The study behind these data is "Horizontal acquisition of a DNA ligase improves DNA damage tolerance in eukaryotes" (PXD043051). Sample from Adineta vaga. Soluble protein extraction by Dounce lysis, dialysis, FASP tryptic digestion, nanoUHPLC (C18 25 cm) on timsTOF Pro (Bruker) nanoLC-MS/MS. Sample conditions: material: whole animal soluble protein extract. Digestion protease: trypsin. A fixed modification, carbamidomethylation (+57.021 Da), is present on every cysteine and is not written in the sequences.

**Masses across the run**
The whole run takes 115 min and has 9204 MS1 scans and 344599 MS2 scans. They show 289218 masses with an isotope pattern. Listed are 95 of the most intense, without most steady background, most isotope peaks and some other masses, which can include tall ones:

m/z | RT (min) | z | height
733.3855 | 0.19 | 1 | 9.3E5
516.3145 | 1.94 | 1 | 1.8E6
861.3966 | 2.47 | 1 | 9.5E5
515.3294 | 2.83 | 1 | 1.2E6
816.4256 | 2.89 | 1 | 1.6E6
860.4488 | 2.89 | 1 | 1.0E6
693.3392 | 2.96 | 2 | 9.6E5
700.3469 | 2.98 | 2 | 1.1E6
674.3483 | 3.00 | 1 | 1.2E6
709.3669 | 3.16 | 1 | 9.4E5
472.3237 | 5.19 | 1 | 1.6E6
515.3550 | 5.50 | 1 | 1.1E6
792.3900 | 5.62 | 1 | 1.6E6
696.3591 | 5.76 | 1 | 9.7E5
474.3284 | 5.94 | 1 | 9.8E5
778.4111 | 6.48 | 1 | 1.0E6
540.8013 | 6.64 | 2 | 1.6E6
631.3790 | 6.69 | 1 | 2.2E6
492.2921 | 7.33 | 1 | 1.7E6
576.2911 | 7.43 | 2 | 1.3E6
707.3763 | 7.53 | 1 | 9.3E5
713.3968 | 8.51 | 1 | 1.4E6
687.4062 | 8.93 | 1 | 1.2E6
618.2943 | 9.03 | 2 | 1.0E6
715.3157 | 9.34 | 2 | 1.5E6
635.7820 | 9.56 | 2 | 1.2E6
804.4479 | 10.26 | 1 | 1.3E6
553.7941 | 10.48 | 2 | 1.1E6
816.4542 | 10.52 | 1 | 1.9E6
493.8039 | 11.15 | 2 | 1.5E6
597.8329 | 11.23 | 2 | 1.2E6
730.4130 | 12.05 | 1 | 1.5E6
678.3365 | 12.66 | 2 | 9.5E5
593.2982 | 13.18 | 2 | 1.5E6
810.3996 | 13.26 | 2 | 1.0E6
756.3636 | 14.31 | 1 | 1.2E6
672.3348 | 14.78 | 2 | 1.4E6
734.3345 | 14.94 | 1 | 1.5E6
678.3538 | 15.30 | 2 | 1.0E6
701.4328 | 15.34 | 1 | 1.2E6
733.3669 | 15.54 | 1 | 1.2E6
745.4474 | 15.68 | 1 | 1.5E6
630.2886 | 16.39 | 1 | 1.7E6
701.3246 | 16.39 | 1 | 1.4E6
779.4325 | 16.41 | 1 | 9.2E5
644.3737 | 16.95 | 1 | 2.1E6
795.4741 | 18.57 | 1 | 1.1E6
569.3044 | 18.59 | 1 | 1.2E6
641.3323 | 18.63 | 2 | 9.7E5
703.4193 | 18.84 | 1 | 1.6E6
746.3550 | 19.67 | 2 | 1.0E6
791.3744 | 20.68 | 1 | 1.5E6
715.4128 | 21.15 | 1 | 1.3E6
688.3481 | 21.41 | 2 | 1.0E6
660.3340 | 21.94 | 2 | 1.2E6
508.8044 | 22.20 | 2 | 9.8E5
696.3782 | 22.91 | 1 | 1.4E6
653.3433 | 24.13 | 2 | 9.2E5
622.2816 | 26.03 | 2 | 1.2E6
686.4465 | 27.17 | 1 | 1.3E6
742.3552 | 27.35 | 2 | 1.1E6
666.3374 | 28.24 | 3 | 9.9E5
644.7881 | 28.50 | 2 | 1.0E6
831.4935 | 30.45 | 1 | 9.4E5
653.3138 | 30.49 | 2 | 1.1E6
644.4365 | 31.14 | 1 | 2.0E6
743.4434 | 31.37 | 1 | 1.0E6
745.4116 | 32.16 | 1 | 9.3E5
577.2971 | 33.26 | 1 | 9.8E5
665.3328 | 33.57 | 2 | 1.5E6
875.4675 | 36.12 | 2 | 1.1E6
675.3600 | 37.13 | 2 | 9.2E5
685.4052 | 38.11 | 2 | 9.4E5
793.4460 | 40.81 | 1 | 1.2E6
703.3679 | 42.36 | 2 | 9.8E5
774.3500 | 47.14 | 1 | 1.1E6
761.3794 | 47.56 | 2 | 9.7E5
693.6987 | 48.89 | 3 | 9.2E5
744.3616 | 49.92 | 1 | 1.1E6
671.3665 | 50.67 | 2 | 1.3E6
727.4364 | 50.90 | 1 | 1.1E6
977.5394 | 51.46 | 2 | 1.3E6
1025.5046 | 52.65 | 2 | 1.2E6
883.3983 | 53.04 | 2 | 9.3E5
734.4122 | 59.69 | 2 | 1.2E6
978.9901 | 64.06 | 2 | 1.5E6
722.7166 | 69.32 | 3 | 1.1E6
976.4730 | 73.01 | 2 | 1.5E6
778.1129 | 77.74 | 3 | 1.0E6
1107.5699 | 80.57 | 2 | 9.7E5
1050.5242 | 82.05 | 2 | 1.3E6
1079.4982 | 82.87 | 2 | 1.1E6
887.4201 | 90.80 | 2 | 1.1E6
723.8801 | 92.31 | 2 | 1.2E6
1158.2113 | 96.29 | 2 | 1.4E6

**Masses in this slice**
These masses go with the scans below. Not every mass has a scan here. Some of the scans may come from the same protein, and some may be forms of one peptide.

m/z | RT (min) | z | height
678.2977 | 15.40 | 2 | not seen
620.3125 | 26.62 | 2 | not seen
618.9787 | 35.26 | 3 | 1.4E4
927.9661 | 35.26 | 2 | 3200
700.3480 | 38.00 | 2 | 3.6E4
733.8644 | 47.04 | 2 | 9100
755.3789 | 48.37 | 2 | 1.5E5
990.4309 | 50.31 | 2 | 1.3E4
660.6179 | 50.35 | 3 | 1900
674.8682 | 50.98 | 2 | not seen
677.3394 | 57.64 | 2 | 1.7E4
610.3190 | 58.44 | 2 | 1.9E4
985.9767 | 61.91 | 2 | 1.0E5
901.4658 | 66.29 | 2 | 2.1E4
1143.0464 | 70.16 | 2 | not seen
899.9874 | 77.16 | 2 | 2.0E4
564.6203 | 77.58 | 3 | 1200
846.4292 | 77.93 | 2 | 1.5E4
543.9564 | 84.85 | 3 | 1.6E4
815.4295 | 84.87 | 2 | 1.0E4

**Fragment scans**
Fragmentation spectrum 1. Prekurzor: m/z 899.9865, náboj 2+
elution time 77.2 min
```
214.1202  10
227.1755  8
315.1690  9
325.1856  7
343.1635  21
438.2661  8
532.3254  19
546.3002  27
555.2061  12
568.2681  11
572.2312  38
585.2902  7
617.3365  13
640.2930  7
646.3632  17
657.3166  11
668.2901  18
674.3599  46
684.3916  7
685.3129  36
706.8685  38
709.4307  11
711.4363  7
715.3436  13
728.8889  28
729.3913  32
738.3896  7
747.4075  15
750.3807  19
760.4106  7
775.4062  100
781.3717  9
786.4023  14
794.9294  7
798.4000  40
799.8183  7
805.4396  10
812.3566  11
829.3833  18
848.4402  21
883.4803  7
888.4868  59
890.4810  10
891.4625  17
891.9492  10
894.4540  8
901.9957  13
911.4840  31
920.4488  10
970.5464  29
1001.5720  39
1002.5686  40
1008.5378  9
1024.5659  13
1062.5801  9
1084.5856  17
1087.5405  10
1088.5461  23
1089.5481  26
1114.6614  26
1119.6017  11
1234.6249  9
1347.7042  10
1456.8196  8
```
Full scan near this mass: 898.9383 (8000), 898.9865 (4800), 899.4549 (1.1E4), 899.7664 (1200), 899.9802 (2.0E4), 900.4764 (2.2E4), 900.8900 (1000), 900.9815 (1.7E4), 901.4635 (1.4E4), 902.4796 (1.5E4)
Candidate: NVENDIILITGAGSGLGR
Assignment confidence: almost certain
Competing matches: none found
From: Short-chain dehydrogenase/reductase 3 (JYZ213_LOCUS25879, A0A814V0Y4, Adineta steineri)
Assignments: y9 at 775.4062, y10 at 888.4868, y8 at 674.3599, y11 isotope at 1002.5686, b7 at 798.4000, y11 at 1001.5720, b5 at 572.2312, b6 at 685.3129, b8 at 911.4840, y6 at 546.3002, y12 at 1114.6614, b3 at 343.1635, b6-NH3 at 668.2901, parent-NH3²⁺ at 891.4625, y7 at 617.3365, b9 at 1024.5659, b5-NH3 at 555.2061, a6 at 657.3166, b2 at 214.1202, b7-NH3 at 781.3717, a3 at 315.1690, b8-NH3 at 894.4540, int(II) at 227.1755, y15 at 1456.8196

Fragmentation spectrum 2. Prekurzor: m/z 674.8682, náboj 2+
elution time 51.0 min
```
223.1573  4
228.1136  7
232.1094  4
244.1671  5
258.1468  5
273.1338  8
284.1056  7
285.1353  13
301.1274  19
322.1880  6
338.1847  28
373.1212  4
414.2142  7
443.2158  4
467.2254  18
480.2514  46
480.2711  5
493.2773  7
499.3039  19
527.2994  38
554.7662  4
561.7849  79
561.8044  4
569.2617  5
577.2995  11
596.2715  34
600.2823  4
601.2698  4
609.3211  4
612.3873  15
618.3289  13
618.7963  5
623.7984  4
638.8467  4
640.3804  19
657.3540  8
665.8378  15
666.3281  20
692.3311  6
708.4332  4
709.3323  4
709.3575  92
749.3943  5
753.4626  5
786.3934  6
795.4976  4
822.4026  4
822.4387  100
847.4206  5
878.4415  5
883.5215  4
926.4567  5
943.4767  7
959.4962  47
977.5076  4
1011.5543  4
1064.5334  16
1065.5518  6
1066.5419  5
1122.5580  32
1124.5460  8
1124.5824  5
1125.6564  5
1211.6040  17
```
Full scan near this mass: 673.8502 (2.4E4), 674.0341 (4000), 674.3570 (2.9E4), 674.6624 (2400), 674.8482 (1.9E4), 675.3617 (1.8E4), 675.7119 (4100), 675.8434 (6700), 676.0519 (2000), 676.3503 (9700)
Candidate: not identified

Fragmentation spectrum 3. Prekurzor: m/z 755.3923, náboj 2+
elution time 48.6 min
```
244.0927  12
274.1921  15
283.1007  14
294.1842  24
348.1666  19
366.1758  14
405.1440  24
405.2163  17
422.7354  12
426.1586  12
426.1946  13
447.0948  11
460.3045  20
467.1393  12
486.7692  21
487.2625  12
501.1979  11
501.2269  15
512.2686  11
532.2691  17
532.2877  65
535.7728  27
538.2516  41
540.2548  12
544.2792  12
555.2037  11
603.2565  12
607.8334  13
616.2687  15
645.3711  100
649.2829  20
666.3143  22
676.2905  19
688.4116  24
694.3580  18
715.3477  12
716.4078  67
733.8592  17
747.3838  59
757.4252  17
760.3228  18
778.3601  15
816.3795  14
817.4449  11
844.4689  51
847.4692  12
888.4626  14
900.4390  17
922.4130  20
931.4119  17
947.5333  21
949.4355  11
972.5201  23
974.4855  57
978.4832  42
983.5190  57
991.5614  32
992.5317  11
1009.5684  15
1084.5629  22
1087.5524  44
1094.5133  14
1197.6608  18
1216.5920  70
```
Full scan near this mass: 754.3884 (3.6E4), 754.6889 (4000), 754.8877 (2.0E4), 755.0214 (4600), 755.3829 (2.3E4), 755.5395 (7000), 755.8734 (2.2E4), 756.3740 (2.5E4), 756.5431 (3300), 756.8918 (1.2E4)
Candidate: RIFDIAQQDEFK
Assignment confidence: almost certain
Competing matches: none found
From: Ornithine decarboxylase (EDS130_LOCUS37732, A0A815MGY7, Adineta ricciae)
Assignments: b5 at 645.3711, b10 at 1216.5920, b6 at 716.4078, b4 at 532.2877, b7 at 844.4689, b9 at 1087.5524, y8 at 978.4832, y4 at 538.2516, b9-NH3²⁺ at 535.7728, a6 at 688.4116, y2 at 294.1842, b8 at 972.5201, y5 at 666.3143, b8²⁺ at 486.7692, y5-NH3 at 649.2829, y3-H2O at 405.2163, b7²⁺ at 422.7354, int(QD) at 244.0927, b9²⁺ at 544.2792

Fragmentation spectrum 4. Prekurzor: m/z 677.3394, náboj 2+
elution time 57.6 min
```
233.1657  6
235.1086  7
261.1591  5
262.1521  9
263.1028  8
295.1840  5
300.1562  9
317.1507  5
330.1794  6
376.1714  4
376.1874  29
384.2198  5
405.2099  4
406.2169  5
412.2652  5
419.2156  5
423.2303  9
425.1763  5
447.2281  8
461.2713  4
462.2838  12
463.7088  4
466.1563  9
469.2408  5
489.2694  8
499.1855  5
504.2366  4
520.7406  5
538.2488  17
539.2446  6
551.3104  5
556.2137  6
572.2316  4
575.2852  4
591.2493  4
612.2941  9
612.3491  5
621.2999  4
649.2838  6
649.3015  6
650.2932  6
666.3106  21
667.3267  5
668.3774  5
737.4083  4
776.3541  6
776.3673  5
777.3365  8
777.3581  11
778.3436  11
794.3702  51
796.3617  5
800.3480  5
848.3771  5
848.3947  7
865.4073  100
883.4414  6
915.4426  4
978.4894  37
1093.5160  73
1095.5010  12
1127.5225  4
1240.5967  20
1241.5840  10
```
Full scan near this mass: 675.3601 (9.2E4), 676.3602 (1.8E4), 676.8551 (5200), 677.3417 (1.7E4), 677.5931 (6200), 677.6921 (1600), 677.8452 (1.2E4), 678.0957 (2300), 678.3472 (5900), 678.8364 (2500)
Against scan 3, the neutral mass is about 156.11 Da lighter. Shared peaks include scan 3's y4, y5 and y8. Shifted by that mass: scan 3's b4 to 376.1874 (b3 here), b5 to 489.2694 (b4 here).
Candidate: IFDIAQQDEFK
Assignment confidence: almost certain
Competing matches: none found
From: Ornithine decarboxylase (EDS130_LOCUS37732, A0A815MGY7, Adineta ricciae)
Assignments: y7 at 865.4073, y9 at 1093.5160, y6 at 794.3702, y8 at 978.4894, b3 at 376.1874, y5 at 666.3106, y10 at 1240.5967, y4 at 538.2488, int(DIA) at 300.1562, y3 at 423.2303, int(FD) at 263.1028, y6-NH3 at 777.3365, b4 at 489.2694, int(FDIA) at 447.2281, int(FD-CO) at 235.1086, a2 at 233.1657, y6-H2O at 776.3541, y5-NH3 at 649.2838, b2 at 261.1591, y7-NH3 at 848.3771, y3-H2O at 405.2099

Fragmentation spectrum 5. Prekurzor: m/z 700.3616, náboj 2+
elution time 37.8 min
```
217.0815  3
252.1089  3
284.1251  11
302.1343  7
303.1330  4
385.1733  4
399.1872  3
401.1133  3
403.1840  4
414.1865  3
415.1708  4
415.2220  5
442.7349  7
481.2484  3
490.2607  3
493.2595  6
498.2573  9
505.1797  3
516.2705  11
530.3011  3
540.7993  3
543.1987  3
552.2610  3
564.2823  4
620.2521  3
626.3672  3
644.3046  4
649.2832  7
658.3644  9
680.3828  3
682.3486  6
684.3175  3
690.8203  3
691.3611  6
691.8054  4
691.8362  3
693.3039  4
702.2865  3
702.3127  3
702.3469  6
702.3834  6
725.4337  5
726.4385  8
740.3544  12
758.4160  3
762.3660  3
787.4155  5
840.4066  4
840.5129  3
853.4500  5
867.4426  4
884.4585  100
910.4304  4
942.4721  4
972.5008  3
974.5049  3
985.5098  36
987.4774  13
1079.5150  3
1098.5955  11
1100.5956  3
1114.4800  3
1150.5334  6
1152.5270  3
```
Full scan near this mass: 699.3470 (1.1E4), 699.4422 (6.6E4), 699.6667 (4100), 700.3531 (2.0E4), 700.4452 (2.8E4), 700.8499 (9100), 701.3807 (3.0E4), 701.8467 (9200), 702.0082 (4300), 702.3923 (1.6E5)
Candidate: DSVLTPEQQINR
Assignment confidence: almost certain
Competing matches: none found
From: J domain-containing protein (BJG266_LOCUS24947, A0A814U349, Adineta steineri)
Assignments: y7 at 884.4585, y8 at 985.5098, b3-H2O at 284.1251, y9 at 1098.5955, b5 at 516.2705, y5 at 658.3644, b5-H2O at 498.2573, y7²⁺ at 442.7349, b3 at 302.1343, y8²⁺ at 493.2595, parent-H2O²⁺ at 691.3611, y6 at 787.4155, b4 at 415.2220, y7-NH3 at 867.4426, y9-H2O²⁺ at 540.7993, y4 at 530.3011

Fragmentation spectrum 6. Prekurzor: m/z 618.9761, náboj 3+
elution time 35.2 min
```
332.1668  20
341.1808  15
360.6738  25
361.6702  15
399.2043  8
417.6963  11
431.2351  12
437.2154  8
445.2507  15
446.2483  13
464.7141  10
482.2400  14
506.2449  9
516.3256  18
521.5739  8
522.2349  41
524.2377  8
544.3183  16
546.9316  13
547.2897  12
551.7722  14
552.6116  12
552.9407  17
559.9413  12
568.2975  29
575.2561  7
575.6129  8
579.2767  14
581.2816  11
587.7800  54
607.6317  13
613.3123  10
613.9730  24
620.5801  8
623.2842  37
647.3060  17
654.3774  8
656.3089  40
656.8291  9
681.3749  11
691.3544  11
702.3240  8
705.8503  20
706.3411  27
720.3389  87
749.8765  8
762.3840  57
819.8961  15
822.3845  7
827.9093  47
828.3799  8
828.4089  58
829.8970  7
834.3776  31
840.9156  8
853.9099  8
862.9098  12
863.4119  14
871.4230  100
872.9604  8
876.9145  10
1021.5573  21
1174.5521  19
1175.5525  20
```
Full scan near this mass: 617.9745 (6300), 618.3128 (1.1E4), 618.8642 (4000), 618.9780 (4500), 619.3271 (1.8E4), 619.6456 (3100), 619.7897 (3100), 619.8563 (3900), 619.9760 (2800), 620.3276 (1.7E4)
Candidate: LSMLVHPDKNPTMTDR
Assignment confidence: almost certain
Competing matches: none found
From: J domain-containing protein (BJG266_LOCUS24947, A0A814U349, Adineta steineri)
Assignments: y15²⁺ at 871.4230, y6 at 720.3389, y14²⁺ isotope at 828.4089, y13²⁺ at 762.3840, y10²⁺ at 587.7800, y14²⁺ at 827.9093, y4 at 522.2349, y11²⁺ at 656.3089, y5 at 623.2842, y7 at 834.3776, b10²⁺ at 568.2975, y6²⁺ at 360.6738, b9 at 1021.5573, b3 at 332.1668, y10 isotope at 1175.5525, y12²⁺ at 705.8503, y10 at 1174.5521, a5 at 516.3256, y11-H2O²⁺ at 647.3060, b5 at 544.3183, int(PDK) at 341.1808, b4 at 445.2507, y10-NH3²⁺ at 579.2767, y15-NH3²⁺ isotope at 863.4119, int(SMLV) at 431.2351, y15-NH3²⁺ at 862.9098, y15³⁺ at 581.2816, y7²⁺ at 417.6963, b6 at 681.3749, parent-NH3³⁺ at 613.3123, b15²⁺ at 840.9156, y6-H2O at 702.3240

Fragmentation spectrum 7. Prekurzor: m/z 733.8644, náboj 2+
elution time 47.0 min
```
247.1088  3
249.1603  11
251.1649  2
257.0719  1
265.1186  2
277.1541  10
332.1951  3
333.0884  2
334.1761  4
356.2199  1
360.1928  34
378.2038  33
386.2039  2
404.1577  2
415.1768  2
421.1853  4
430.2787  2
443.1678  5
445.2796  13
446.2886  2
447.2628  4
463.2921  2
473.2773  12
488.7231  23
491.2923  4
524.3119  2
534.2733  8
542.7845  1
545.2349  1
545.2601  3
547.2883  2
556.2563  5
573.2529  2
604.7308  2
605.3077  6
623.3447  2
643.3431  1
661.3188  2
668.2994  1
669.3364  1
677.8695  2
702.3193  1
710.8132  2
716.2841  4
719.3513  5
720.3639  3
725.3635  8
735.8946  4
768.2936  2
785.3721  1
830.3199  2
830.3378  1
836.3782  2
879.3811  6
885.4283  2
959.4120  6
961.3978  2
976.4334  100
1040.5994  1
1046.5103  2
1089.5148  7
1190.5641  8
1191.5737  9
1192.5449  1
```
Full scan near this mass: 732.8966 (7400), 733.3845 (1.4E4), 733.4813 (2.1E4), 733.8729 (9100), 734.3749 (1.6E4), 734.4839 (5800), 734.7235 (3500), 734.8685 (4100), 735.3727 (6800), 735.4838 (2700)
Candidate: LYTIPCNALCNK
Assignment confidence: almost certain
Competing matches: none found
From: Nucleoporin Nup133/Nup155-like N-terminal domain-containing protein (OXD698_LOCUS13729, A0A818WCT6, Adineta steineri)
Assignments: y8 at 976.4334, b3-H2O at 360.1928, b3 at 378.2038, y8²⁺ at 488.7231, b4-H2O at 473.2773, a2 at 249.1603, b2 at 277.1541, y10 isotope at 1191.5737, y10 at 1190.5641, y4 at 534.2733, y9 at 1089.5148, y7 at 879.3811, y5 at 605.3077, y8-NH3 at 959.4120, int(PCNA) at 443.1678, y6 at 719.3513, int(PCNAL) at 556.2563, b4 at 491.2923, y3 at 421.1853, int(PCNALC) at 716.2841, int(YT-H2O) at 247.1088, y9²⁺ at 545.2601, int(YT) at 265.1186, a4 at 463.2921, y3-NH3 at 404.1577, y6-NH3 at 702.3193

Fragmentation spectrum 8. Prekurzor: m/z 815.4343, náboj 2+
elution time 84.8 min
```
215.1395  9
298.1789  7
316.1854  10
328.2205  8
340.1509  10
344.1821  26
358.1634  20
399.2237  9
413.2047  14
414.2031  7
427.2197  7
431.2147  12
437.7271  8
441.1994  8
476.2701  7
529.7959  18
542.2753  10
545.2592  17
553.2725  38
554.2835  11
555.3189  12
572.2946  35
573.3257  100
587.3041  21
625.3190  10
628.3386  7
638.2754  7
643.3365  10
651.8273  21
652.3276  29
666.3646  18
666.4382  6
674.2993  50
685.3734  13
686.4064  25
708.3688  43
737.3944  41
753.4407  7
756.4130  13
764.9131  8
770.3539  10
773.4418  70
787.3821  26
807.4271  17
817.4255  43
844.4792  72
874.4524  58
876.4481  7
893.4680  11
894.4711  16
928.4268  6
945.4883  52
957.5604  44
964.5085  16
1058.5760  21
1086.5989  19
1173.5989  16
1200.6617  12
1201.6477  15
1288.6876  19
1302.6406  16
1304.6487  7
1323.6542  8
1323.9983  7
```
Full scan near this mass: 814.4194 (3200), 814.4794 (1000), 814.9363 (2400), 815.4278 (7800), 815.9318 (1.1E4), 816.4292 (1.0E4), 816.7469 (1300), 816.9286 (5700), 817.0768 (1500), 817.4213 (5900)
Candidate: TLIEDIAHALYQSR
Assignment confidence: almost certain
Competing matches: none found
From: Short-chain dehydrogenase/reductase 3 (JYZ213_LOCUS25879, A0A814V0Y4, Adineta steineri)
Assignments: y7 at 874.4524, y8 at 945.4883, y12²⁺ at 708.3688, y6 at 737.3944, y4 at 553.2725, b5 at 572.2946, y11²⁺ isotope at 652.3276, y11²⁺ at 651.8273, y9 at 1058.5760, y10²⁺ at 587.3041, int(IED) at 358.1634, y5 at 666.3646, y9²⁺ at 529.7959, b9 at 964.5085, y11 at 1302.6406, y10 at 1173.5989, b7 at 756.4130, b6 at 685.3734, b5-H2O at 554.2835, b8 at 893.4680, int(IED-H2O) at 340.1509, b2 at 215.1395, y13²⁺ at 764.9131, y7²⁺ at 437.7271, b3 at 328.2205

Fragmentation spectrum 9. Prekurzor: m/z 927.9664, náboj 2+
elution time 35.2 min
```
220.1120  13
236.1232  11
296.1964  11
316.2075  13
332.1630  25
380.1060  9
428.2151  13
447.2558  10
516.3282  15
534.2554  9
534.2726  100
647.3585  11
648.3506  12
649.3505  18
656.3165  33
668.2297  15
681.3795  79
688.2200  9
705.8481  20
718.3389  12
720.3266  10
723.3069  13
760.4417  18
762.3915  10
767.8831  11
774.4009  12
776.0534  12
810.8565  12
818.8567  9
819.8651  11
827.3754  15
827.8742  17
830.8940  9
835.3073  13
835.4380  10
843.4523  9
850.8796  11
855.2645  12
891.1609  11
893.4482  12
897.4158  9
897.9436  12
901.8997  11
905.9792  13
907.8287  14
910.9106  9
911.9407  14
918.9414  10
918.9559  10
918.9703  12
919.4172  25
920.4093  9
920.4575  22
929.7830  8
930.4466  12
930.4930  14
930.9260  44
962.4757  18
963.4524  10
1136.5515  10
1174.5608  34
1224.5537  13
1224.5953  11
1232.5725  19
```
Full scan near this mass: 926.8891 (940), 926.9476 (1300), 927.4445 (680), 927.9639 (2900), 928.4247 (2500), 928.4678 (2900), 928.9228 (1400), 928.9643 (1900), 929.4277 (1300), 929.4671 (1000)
The same neutral mass as scan 6, at another charge and at about the same time. Recurring here: scan 6's b3, b6, y6, y10, y11²⁺, y12²⁺ and y13²⁺.
Candidate: LSMLVHPDKNPTMTDR
Assignment confidence: highly likely
Competing matches: none found
From: J domain-containing protein (BJG266_LOCUS24947, A0A814U349, Adineta steineri)
Assignments: b6 at 681.3795, y10 at 1174.5608, y11²⁺ at 656.3165, b3 at 332.1630, y12²⁺ at 705.8481, y8 at 962.4757, b8 at 893.4482, b14-H2O²⁺ at 774.4009, y6 at 720.3266, parent-H2O²⁺ at 918.9559, y13²⁺ at 762.3915

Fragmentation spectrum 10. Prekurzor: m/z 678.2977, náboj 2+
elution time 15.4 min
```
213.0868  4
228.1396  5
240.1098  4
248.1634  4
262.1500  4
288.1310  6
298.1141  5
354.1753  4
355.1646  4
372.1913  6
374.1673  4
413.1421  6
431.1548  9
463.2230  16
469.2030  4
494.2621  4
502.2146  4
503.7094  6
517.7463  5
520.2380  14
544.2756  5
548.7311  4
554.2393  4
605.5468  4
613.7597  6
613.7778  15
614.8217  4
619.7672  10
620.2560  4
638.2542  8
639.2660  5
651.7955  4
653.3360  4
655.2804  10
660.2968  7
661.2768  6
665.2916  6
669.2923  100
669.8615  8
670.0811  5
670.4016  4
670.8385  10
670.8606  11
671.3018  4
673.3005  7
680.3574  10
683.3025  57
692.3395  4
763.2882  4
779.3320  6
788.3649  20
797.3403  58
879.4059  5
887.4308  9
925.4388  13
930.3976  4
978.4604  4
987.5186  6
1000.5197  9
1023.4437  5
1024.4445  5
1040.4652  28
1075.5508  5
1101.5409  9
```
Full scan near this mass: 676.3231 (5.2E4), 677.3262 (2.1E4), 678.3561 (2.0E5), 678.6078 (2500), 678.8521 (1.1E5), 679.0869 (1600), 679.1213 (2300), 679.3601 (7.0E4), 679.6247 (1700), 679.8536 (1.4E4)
Candidate: EWDKNYEESR
Assignment confidence: almost certain
Competing matches: none found
From: J domain-containing protein (BJG266_LOCUS24947, A0A814U349, Adineta steineri)
Assignments: parent-H2O²⁺ at 669.2923, y6 at 797.3403, y5 at 683.3025, y8 at 1040.4652, y7²⁺ at 463.2230, y9²⁺ at 613.7778, y4 at 520.2380, y7 at 925.4388, b5-H2O at 655.2804, b3 at 431.1548, b5 at 673.3005, y5-H2O at 665.2916, b3-H2O at 413.1421, a2 at 288.1310, y6-H2O at 779.3320, y8-NH3 isotope at 1024.4445, b2-H2O at 298.1141, y8-NH3 at 1023.4437, y3-NH3 at 374.1673, y2 at 262.1500

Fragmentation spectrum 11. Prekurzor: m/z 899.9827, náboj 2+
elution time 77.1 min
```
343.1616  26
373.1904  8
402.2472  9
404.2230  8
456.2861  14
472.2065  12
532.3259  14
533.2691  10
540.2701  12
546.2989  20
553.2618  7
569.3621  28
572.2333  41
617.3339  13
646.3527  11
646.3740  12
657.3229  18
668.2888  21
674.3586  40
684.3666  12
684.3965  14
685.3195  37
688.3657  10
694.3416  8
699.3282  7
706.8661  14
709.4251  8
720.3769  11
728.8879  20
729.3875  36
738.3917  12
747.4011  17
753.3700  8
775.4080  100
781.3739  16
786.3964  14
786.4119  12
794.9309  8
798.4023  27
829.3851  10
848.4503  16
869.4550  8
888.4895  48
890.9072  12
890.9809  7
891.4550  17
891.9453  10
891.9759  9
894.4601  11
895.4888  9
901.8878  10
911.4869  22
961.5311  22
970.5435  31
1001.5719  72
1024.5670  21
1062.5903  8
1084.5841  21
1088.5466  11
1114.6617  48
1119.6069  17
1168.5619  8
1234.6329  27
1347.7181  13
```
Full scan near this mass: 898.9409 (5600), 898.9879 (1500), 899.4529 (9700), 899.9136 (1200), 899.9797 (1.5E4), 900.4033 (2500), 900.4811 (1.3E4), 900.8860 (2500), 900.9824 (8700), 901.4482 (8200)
The same precursor as scan 1 and at about the same time. Shared peaks include scan 1's b9, y6, y7, y8, y9, y10, y11 and y12.
Candidate: NVENDIILITGAGSGLGR
Assignment confidence: almost certain
Competing matches: none found
From: Short-chain dehydrogenase/reductase 3 (JYZ213_LOCUS25879, A0A814V0Y4, Adineta steineri)
Assignments: y9 at 775.4080, y11 at 1001.5719, y10 at 888.4895, y12 at 1114.6617, b5 at 572.2333, y8 at 674.3586, b6 at 685.3195, b7 at 798.4023, b3 at 343.1616, b8 at 911.4869, b6-NH3 at 668.2888, b9 at 1024.5670, y6 at 546.2989, a6 at 657.3229, b7-NH3 at 781.3739, y7 at 617.3339, int(ENDI) at 472.2065, b8-NH3 at 894.4601, y4 at 402.2472, parent-H2O²⁺ at 890.9809

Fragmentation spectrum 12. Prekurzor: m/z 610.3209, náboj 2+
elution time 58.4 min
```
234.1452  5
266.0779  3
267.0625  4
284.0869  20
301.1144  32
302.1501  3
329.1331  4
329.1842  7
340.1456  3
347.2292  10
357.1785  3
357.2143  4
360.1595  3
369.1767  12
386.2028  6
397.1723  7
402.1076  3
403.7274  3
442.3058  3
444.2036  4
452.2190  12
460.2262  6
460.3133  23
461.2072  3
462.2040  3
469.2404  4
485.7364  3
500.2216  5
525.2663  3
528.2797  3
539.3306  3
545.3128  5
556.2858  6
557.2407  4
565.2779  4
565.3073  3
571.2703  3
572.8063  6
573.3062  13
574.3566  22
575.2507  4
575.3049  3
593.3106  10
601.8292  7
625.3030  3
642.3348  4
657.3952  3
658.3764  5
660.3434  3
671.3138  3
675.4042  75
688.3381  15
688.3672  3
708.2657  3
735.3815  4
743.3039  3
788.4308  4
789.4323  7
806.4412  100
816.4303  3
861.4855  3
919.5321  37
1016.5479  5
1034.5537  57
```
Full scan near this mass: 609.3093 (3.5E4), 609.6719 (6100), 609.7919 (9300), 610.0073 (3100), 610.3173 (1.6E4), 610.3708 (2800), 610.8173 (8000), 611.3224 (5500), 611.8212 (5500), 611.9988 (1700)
Candidate: GQDLMTNLLSK
Assignment confidence: almost certain
Competing matches: none found
From: Nucleoporin Nup133/Nup155-like N-terminal domain-containing protein (OXD698_LOCUS13729, A0A818WCT6, Adineta steineri)
Assignments: y7 at 806.4412, y6 at 675.4042, y9 at 1034.5537, y8 at 919.5321, b3 at 301.1144, y4 at 460.3133, y5 at 574.3566, b3-NH3 at 284.0869, y3 at 347.2292, int(TNL) at 329.1842, b4-NH3 at 397.1723, y10-H2O²⁺ at 572.8063, int(LMTN) at 460.2262, y2 at 234.1452, y9-H2O at 1016.5479, y6-NH3 at 658.3764, y7-H2O at 788.4308, y7²⁺ at 403.7274, int(DLM) at 360.1595, y6-H2O at 657.3952, int(QDL) at 357.1785, y4-H2O at 442.3058, int(DLMT) at 461.2072, b7-NH3 at 743.3039

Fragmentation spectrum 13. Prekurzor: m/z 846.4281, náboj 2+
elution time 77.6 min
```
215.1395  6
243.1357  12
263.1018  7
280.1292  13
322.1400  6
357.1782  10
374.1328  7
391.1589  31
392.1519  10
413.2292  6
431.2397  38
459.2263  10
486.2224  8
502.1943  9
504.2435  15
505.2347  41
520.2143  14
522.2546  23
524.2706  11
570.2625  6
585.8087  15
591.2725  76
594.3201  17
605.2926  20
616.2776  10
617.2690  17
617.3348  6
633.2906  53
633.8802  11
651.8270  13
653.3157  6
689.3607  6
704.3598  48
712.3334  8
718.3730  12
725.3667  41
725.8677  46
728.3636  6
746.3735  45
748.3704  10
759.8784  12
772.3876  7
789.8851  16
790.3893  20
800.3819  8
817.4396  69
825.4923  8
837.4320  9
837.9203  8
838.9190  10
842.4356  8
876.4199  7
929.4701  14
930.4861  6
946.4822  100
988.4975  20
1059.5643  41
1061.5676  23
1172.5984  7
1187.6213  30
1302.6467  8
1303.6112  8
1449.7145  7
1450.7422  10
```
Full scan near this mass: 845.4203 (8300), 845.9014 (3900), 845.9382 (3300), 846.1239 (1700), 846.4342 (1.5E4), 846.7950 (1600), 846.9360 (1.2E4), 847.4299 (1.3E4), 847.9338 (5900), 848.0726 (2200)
Candidate: LEFDQIEILCHFK
Assignment confidence: almost certain
Competing matches: none found
From: Nucleoporin Nup133/Nup155-like N-terminal domain-containing protein (OXD698_LOCUS13729, A0A818WCT6, Adineta steineri)
Assignments: y7 at 946.4822, y4 at 591.2725, y6 at 817.4396, b5 at 633.2906, y5 at 704.3598, y11²⁺ isotope at 725.8677, b6 at 746.3735, b4 at 505.2347, y11²⁺ at 725.3667, y8 at 1059.5643, y3 at 431.2397, int(FDQ) at 391.1589, y9 at 1187.6213, y12²⁺ isotope at 790.3893, b8 at 988.4975, a5 at 605.2926, y9²⁺ at 594.3201, y12²⁺ at 789.8851, int(FDQI) at 504.2435, y9-NH3²⁺ at 585.8087, y7-NH3 at 929.4701, y10²⁺ at 651.8270, a6 at 718.3730, b2 at 243.1357, int(DQI) at 357.1782, parent-H2O²⁺ at 837.4320, parent-NH3²⁺ at 837.9203, y10 at 1302.6467, int(DQIE) at 486.2224, y11 at 1449.7145, int(FD) at 263.1018, a2 at 215.1395, b6-H2O at 728.3636, y3-H2O at 413.2292

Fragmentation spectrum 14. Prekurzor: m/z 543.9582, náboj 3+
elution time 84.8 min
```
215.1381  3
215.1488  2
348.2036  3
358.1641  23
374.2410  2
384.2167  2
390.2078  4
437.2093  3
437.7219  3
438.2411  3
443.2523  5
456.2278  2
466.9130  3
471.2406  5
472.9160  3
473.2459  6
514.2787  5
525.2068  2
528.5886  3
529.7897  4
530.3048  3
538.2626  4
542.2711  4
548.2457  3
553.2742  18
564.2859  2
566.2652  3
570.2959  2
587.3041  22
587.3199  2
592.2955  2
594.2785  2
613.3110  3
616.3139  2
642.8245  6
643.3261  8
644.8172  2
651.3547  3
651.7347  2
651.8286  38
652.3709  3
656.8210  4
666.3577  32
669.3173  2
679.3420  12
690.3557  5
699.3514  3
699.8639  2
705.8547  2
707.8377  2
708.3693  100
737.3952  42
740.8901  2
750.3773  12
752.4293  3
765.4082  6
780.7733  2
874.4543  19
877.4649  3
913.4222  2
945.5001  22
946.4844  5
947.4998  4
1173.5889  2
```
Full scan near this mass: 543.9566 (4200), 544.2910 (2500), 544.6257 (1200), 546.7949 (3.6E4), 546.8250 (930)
Same neutral mass as scan 8, at another charge and at about the same time. Shared peaks include scan 8's y7, y7²⁺, y8, y9²⁺, y10, y10²⁺, y11²⁺ and y12²⁺.
Candidate: TLIEDIAHALYQSR
Assignment confidence: almost certain
Competing matches: none found
From: Short-chain dehydrogenase/reductase 3 (JYZ213_LOCUS25879, A0A814V0Y4, Adineta steineri)
Assignments: y12²⁺ at 708.3693, y6 at 737.3952, y11²⁺ at 651.8286, y5 at 666.3577, int(IED) at 358.1641, y8 at 945.5001, y10²⁺ at 587.3041, y7 at 874.4543, y4 at 553.2742, y11-H2O²⁺ isotope at 643.3261, y11-H2O²⁺ at 642.8245, y8²⁺ at 473.2459, b9-H2O at 946.4844, y3 at 390.2078, y9²⁺ at 529.7897, y7²⁺ at 437.7219, b2 at 215.1381, b8-H2O²⁺ at 438.2411, b10-H2O²⁺ at 530.3048, y12-H2O²⁺ at 699.3514, y12-NH3²⁺ at 699.8639, y10 at 1173.5889

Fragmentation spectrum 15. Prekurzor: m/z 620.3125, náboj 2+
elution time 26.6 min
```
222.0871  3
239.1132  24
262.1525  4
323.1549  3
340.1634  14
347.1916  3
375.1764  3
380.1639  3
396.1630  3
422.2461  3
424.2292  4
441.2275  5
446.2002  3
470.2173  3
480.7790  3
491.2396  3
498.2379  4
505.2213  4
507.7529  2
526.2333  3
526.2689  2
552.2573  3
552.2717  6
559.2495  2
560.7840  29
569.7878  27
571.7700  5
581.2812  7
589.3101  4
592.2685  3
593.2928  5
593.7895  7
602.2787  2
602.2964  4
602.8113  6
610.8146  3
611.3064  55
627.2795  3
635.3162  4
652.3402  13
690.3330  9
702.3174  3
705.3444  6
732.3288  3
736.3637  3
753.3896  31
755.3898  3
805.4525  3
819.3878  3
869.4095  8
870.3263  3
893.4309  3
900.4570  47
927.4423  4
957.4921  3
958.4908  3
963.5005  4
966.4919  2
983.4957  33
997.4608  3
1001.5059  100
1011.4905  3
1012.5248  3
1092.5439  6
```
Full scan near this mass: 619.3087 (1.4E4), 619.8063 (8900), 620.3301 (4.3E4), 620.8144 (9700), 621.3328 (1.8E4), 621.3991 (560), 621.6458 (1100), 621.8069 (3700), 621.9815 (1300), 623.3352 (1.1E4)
Candidate: THTFTNYLSR
Assignment confidence: almost certain
Competing matches: none found
From: Short-chain dehydrogenase/reductase 3 (JYZ213_LOCUS25879, A0A814V0Y4, Adineta steineri)
Assignments: y8 at 1001.5059, parent-H2O²⁺ at 611.3064, y7 at 900.4570, y8-H2O at 983.4957, y6 at 753.3896, y9-H2O²⁺ at 560.7840, y9²⁺ at 569.7878, b2 at 239.1132, b3 at 340.1634, y5 at 652.3402, y5-NH3 at 635.3162, y2 at 262.1525, y6-NH3 at 736.3637, int(FTNY) at 526.2333, b6 at 702.3174

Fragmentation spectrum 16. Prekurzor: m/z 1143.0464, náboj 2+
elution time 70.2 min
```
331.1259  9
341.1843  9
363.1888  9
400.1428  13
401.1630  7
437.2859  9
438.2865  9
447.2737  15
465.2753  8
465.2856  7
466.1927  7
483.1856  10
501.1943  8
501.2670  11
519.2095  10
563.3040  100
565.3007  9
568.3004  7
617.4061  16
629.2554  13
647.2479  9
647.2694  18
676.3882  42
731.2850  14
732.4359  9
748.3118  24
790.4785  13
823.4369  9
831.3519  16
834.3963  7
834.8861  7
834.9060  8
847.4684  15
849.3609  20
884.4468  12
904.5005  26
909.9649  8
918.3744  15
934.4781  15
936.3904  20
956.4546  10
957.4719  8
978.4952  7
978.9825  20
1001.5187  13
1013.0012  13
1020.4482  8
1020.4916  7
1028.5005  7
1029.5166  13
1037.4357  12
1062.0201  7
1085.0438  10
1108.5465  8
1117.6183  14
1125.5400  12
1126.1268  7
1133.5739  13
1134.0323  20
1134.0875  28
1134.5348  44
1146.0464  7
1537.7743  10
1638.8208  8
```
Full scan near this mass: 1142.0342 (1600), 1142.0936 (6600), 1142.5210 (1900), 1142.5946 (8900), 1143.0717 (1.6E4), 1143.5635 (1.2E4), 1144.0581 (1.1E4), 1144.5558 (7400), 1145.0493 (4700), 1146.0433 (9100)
Candidate: NDTSTQTTSTMNVDLISLTDK
Assignment confidence: almost certain
Competing matches: none found
From: Nucleoporin Nup133/Nup155-like N-terminal domain-containing protein (OXD698_LOCUS13729, A0A818WCT6, Adineta steineri)
Assignments: y5 at 563.3040, parent-NH3²⁺ at 1134.5348, y6 at 676.3882, y8 at 904.5005, b7 at 748.3118, parent-H2O²⁺ at 1134.0323, b9 at 936.3904, b8 at 849.3609, b6 at 647.2694, b8-H2O at 831.3519, b9-H2O at 918.3744, y17²⁺ at 934.4781, y10 at 1117.6183, b7-NH3 at 731.2850, b6-H2O at 629.2554, b4-H2O at 400.1428, b10 at 1037.4357, y14 at 1537.7743, b5 at 519.2095, b3 at 331.1259, y3 at 363.1888, b5-H2O at 501.1943, y15 at 1638.8208, y19²⁺ at 1028.5005

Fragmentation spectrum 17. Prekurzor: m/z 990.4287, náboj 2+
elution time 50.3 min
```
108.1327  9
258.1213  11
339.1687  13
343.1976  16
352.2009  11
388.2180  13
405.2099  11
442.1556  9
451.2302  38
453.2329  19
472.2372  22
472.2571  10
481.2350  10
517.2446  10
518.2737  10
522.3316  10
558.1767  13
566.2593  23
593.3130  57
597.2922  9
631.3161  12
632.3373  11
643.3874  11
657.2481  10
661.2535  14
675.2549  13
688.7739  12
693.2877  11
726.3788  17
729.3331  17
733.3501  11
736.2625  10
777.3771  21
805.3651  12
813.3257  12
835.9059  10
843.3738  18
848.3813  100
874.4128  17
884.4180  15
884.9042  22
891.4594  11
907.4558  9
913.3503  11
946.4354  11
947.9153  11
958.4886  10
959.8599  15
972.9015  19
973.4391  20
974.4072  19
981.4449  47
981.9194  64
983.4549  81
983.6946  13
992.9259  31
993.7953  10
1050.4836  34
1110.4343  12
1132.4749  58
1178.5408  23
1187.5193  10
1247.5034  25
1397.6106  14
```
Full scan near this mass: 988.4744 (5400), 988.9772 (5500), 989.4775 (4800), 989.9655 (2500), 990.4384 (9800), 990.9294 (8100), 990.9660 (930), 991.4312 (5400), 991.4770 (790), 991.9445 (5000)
Candidate: KVDENFDGTMNYDEFR
Assignment confidence: almost certain
Competing matches: none found
From: EF-hand domain-containing protein (OKA104_LOCUS26274, A0A819K617, Adineta steineri)
Assignments: b7 at 848.3813, parent-NH3²⁺ at 981.9194, y9 at 1132.4749, y3 at 451.2302, y10 at 1247.5034, y4 at 566.2593, b4 at 472.2372, y7 at 974.4072, y6 at 843.3738, y5 at 729.3331, b3 at 343.1976, y11-H2O²⁺ at 688.7739, b6 at 733.3501

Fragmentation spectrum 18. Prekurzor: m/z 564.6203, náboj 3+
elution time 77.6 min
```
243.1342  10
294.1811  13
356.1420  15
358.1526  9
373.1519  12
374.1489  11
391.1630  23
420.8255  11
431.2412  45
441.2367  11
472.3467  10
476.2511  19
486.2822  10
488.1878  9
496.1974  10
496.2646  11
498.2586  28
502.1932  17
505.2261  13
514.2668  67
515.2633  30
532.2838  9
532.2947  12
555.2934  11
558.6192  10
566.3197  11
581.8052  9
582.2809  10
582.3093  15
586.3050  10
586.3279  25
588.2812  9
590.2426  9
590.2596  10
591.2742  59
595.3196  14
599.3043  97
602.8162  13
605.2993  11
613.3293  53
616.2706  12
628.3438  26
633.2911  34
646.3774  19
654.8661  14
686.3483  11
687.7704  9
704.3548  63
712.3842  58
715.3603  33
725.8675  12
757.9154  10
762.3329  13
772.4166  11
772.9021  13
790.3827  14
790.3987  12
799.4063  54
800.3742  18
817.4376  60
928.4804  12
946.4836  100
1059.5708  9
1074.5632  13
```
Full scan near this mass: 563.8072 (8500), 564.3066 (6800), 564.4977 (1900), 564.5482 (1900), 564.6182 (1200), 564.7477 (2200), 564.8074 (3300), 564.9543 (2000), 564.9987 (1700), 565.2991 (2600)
Same neutral mass as scan 13, in a different charge state and at about the same time. The peaks in common include scan 13's b4, b5, y3, y4, y5, y6, y7 and y8.
Candidate: LEFDQIEILCHFK
Assignment confidence: almost certain
Competing matches: none found
From: Nucleoporin Nup133/Nup155-like N-terminal domain-containing protein (OXD698_LOCUS13729, A0A818WCT6, Adineta steineri)
Assignments: y7 at 946.4836, y5 at 704.3548, y6 at 817.4376, y4 at 591.2742, y3 at 431.2412, b5 at 633.2911, int(FDQ) at 391.1630, y2 at 294.1811, b4 at 505.2261, y7-H2O at 928.4804, b5-NH3 at 616.2706, b2 at 243.1342, parent-H2O³⁺ at 558.6192, y8 at 1059.5708
Probable second peptide in the scan: REIDVWFKPEEILTWHR, 4+, precursor 564.30. Ions: y3 at 498.2586, b4 at 514.2668, y4 at 599.3043, b5 at 613.3293, b6 at 799.4063

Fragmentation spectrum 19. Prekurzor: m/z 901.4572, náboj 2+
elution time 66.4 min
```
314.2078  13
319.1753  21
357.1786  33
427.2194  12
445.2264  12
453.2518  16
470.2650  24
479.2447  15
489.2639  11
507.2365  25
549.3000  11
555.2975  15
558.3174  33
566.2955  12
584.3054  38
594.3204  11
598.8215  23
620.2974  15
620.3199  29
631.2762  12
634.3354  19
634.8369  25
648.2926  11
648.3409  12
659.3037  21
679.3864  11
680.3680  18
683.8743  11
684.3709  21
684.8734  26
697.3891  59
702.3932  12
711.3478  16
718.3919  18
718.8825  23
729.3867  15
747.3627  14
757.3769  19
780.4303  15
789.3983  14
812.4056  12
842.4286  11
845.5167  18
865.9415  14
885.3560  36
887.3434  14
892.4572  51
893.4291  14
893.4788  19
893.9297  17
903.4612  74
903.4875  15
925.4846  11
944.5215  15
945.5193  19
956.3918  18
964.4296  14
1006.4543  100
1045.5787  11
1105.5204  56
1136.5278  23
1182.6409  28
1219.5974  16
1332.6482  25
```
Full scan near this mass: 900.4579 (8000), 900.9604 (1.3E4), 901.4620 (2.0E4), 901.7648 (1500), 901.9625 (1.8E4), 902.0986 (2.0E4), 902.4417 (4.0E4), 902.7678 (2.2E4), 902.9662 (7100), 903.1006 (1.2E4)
Candidate: ELNINLVGCSFHVGSR
Assignment confidence: almost certain
Competing matches: none found
From: Ornithine decarboxylase (EDS130_LOCUS37732, A0A815MGY7, Adineta ricciae)
Assignments: y9 at 1006.4543, b6 at 697.3891, y10 at 1105.5204, parent-H2O²⁺ at 892.4572, b5 at 584.3054, b3 at 357.1786, y12 at 1332.6482, b4 at 470.2650, y3 at 319.1753, b6-NH3 at 680.3680, y5 at 555.2975, y7 at 789.3983, b5-H2O at 566.2955, b6-H2O at 679.3864

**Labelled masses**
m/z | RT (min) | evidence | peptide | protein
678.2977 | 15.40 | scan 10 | EWDKNYEESR | J domain-containing protein (A0A814U349)
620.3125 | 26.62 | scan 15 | THTFTNYLSR | Short-chain dehydrogenase/reductase 3 (A0A814V0Y4)
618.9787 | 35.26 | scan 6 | LSMLVHPDKNPTMTDR | J domain-containing protein (A0A814U349)
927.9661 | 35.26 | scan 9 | LSMLVHPDKNPTMTDR | J domain-containing protein (A0A814U349)
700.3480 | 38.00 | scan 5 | DSVLTPEQQINR | J domain-containing protein (A0A814U349)
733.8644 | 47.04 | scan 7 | LYTIPCNALCNK | Nucleoporin Nup133/Nup155-like N-terminal domain-containing protein (A0A818WCT6)
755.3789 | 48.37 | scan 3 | RIFDIAQQDEFK | Ornithine decarboxylase (A0A815MGY7)
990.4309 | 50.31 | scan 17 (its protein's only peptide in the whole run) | KVDENFDGTMNYDEFR | EF-hand domain-containing protein (A0A819K617) (rests on one peptide)
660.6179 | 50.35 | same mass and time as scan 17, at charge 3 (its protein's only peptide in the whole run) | KVDENFDGTMNYDEFR | EF-hand domain-containing protein (A0A819K617) (rests on one peptide)
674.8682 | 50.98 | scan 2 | not assigned | -
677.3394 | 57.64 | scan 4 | IFDIAQQDEFK | Ornithine decarboxylase (A0A815MGY7)
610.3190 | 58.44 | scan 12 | GQDLMTNLLSK | Nucleoporin Nup133/Nup155-like N-terminal domain-containing protein (A0A818WCT6)
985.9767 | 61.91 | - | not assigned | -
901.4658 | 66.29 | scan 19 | ELNINLVGCSFHVGSR | Ornithine decarboxylase (A0A815MGY7)
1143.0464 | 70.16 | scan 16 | NDTSTQTTSTMNVDLISLTDK | Nucleoporin Nup133/Nup155-like N-terminal domain-containing protein (A0A818WCT6)
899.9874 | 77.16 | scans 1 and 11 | NVENDIILITGAGSGLGR | Short-chain dehydrogenase/reductase 3 (A0A814V0Y4)
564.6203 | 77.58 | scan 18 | LEFDQIEILCHFK | Nucleoporin Nup133/Nup155-like N-terminal domain-containing protein (A0A818WCT6)
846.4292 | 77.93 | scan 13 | LEFDQIEILCHFK | Nucleoporin Nup133/Nup155-like N-terminal domain-containing protein (A0A818WCT6)
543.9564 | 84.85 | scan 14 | TLIEDIAHALYQSR | Short-chain dehydrogenase/reductase 3 (A0A814V0Y4)
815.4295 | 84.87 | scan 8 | TLIEDIAHALYQSR | Short-chain dehydrogenase/reductase 3 (A0A814V0Y4)

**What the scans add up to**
- Scans 1, 8, 11, 14 and 15: 3 peptides of Short-chain dehydrogenase/reductase 3 (JYZ213_LOCUS25879, A0A814V0Y4, Adineta steineri). These scans cover residues 38-55, 449-462 and 553-562 of its 1058 residues.
- Scans 3, 4 and 19: 3 peptides of Ornithine decarboxylase (EDS130_LOCUS37732, A0A815MGY7, Adineta ricciae). These scans cover residues 270-285 and 301-312 of its 524 residues.
- Scans 5, 6, 9 and 10: 3 peptides of J domain-containing protein (BJG266_LOCUS24947, A0A814U349, Adineta steineri). These scans cover residues 60-71, 106-121 and 233-242 of its 280 residues.
- Scans 7, 12, 13, 16 and 18: 4 peptides of Nucleoporin Nup133/Nup155-like N-terminal domain-containing protein (OXD698_LOCUS13729, A0A818WCT6, Adineta steineri). These scans cover residues 153-165, 178-189, 232-252 and 422-432 of its 1034 residues.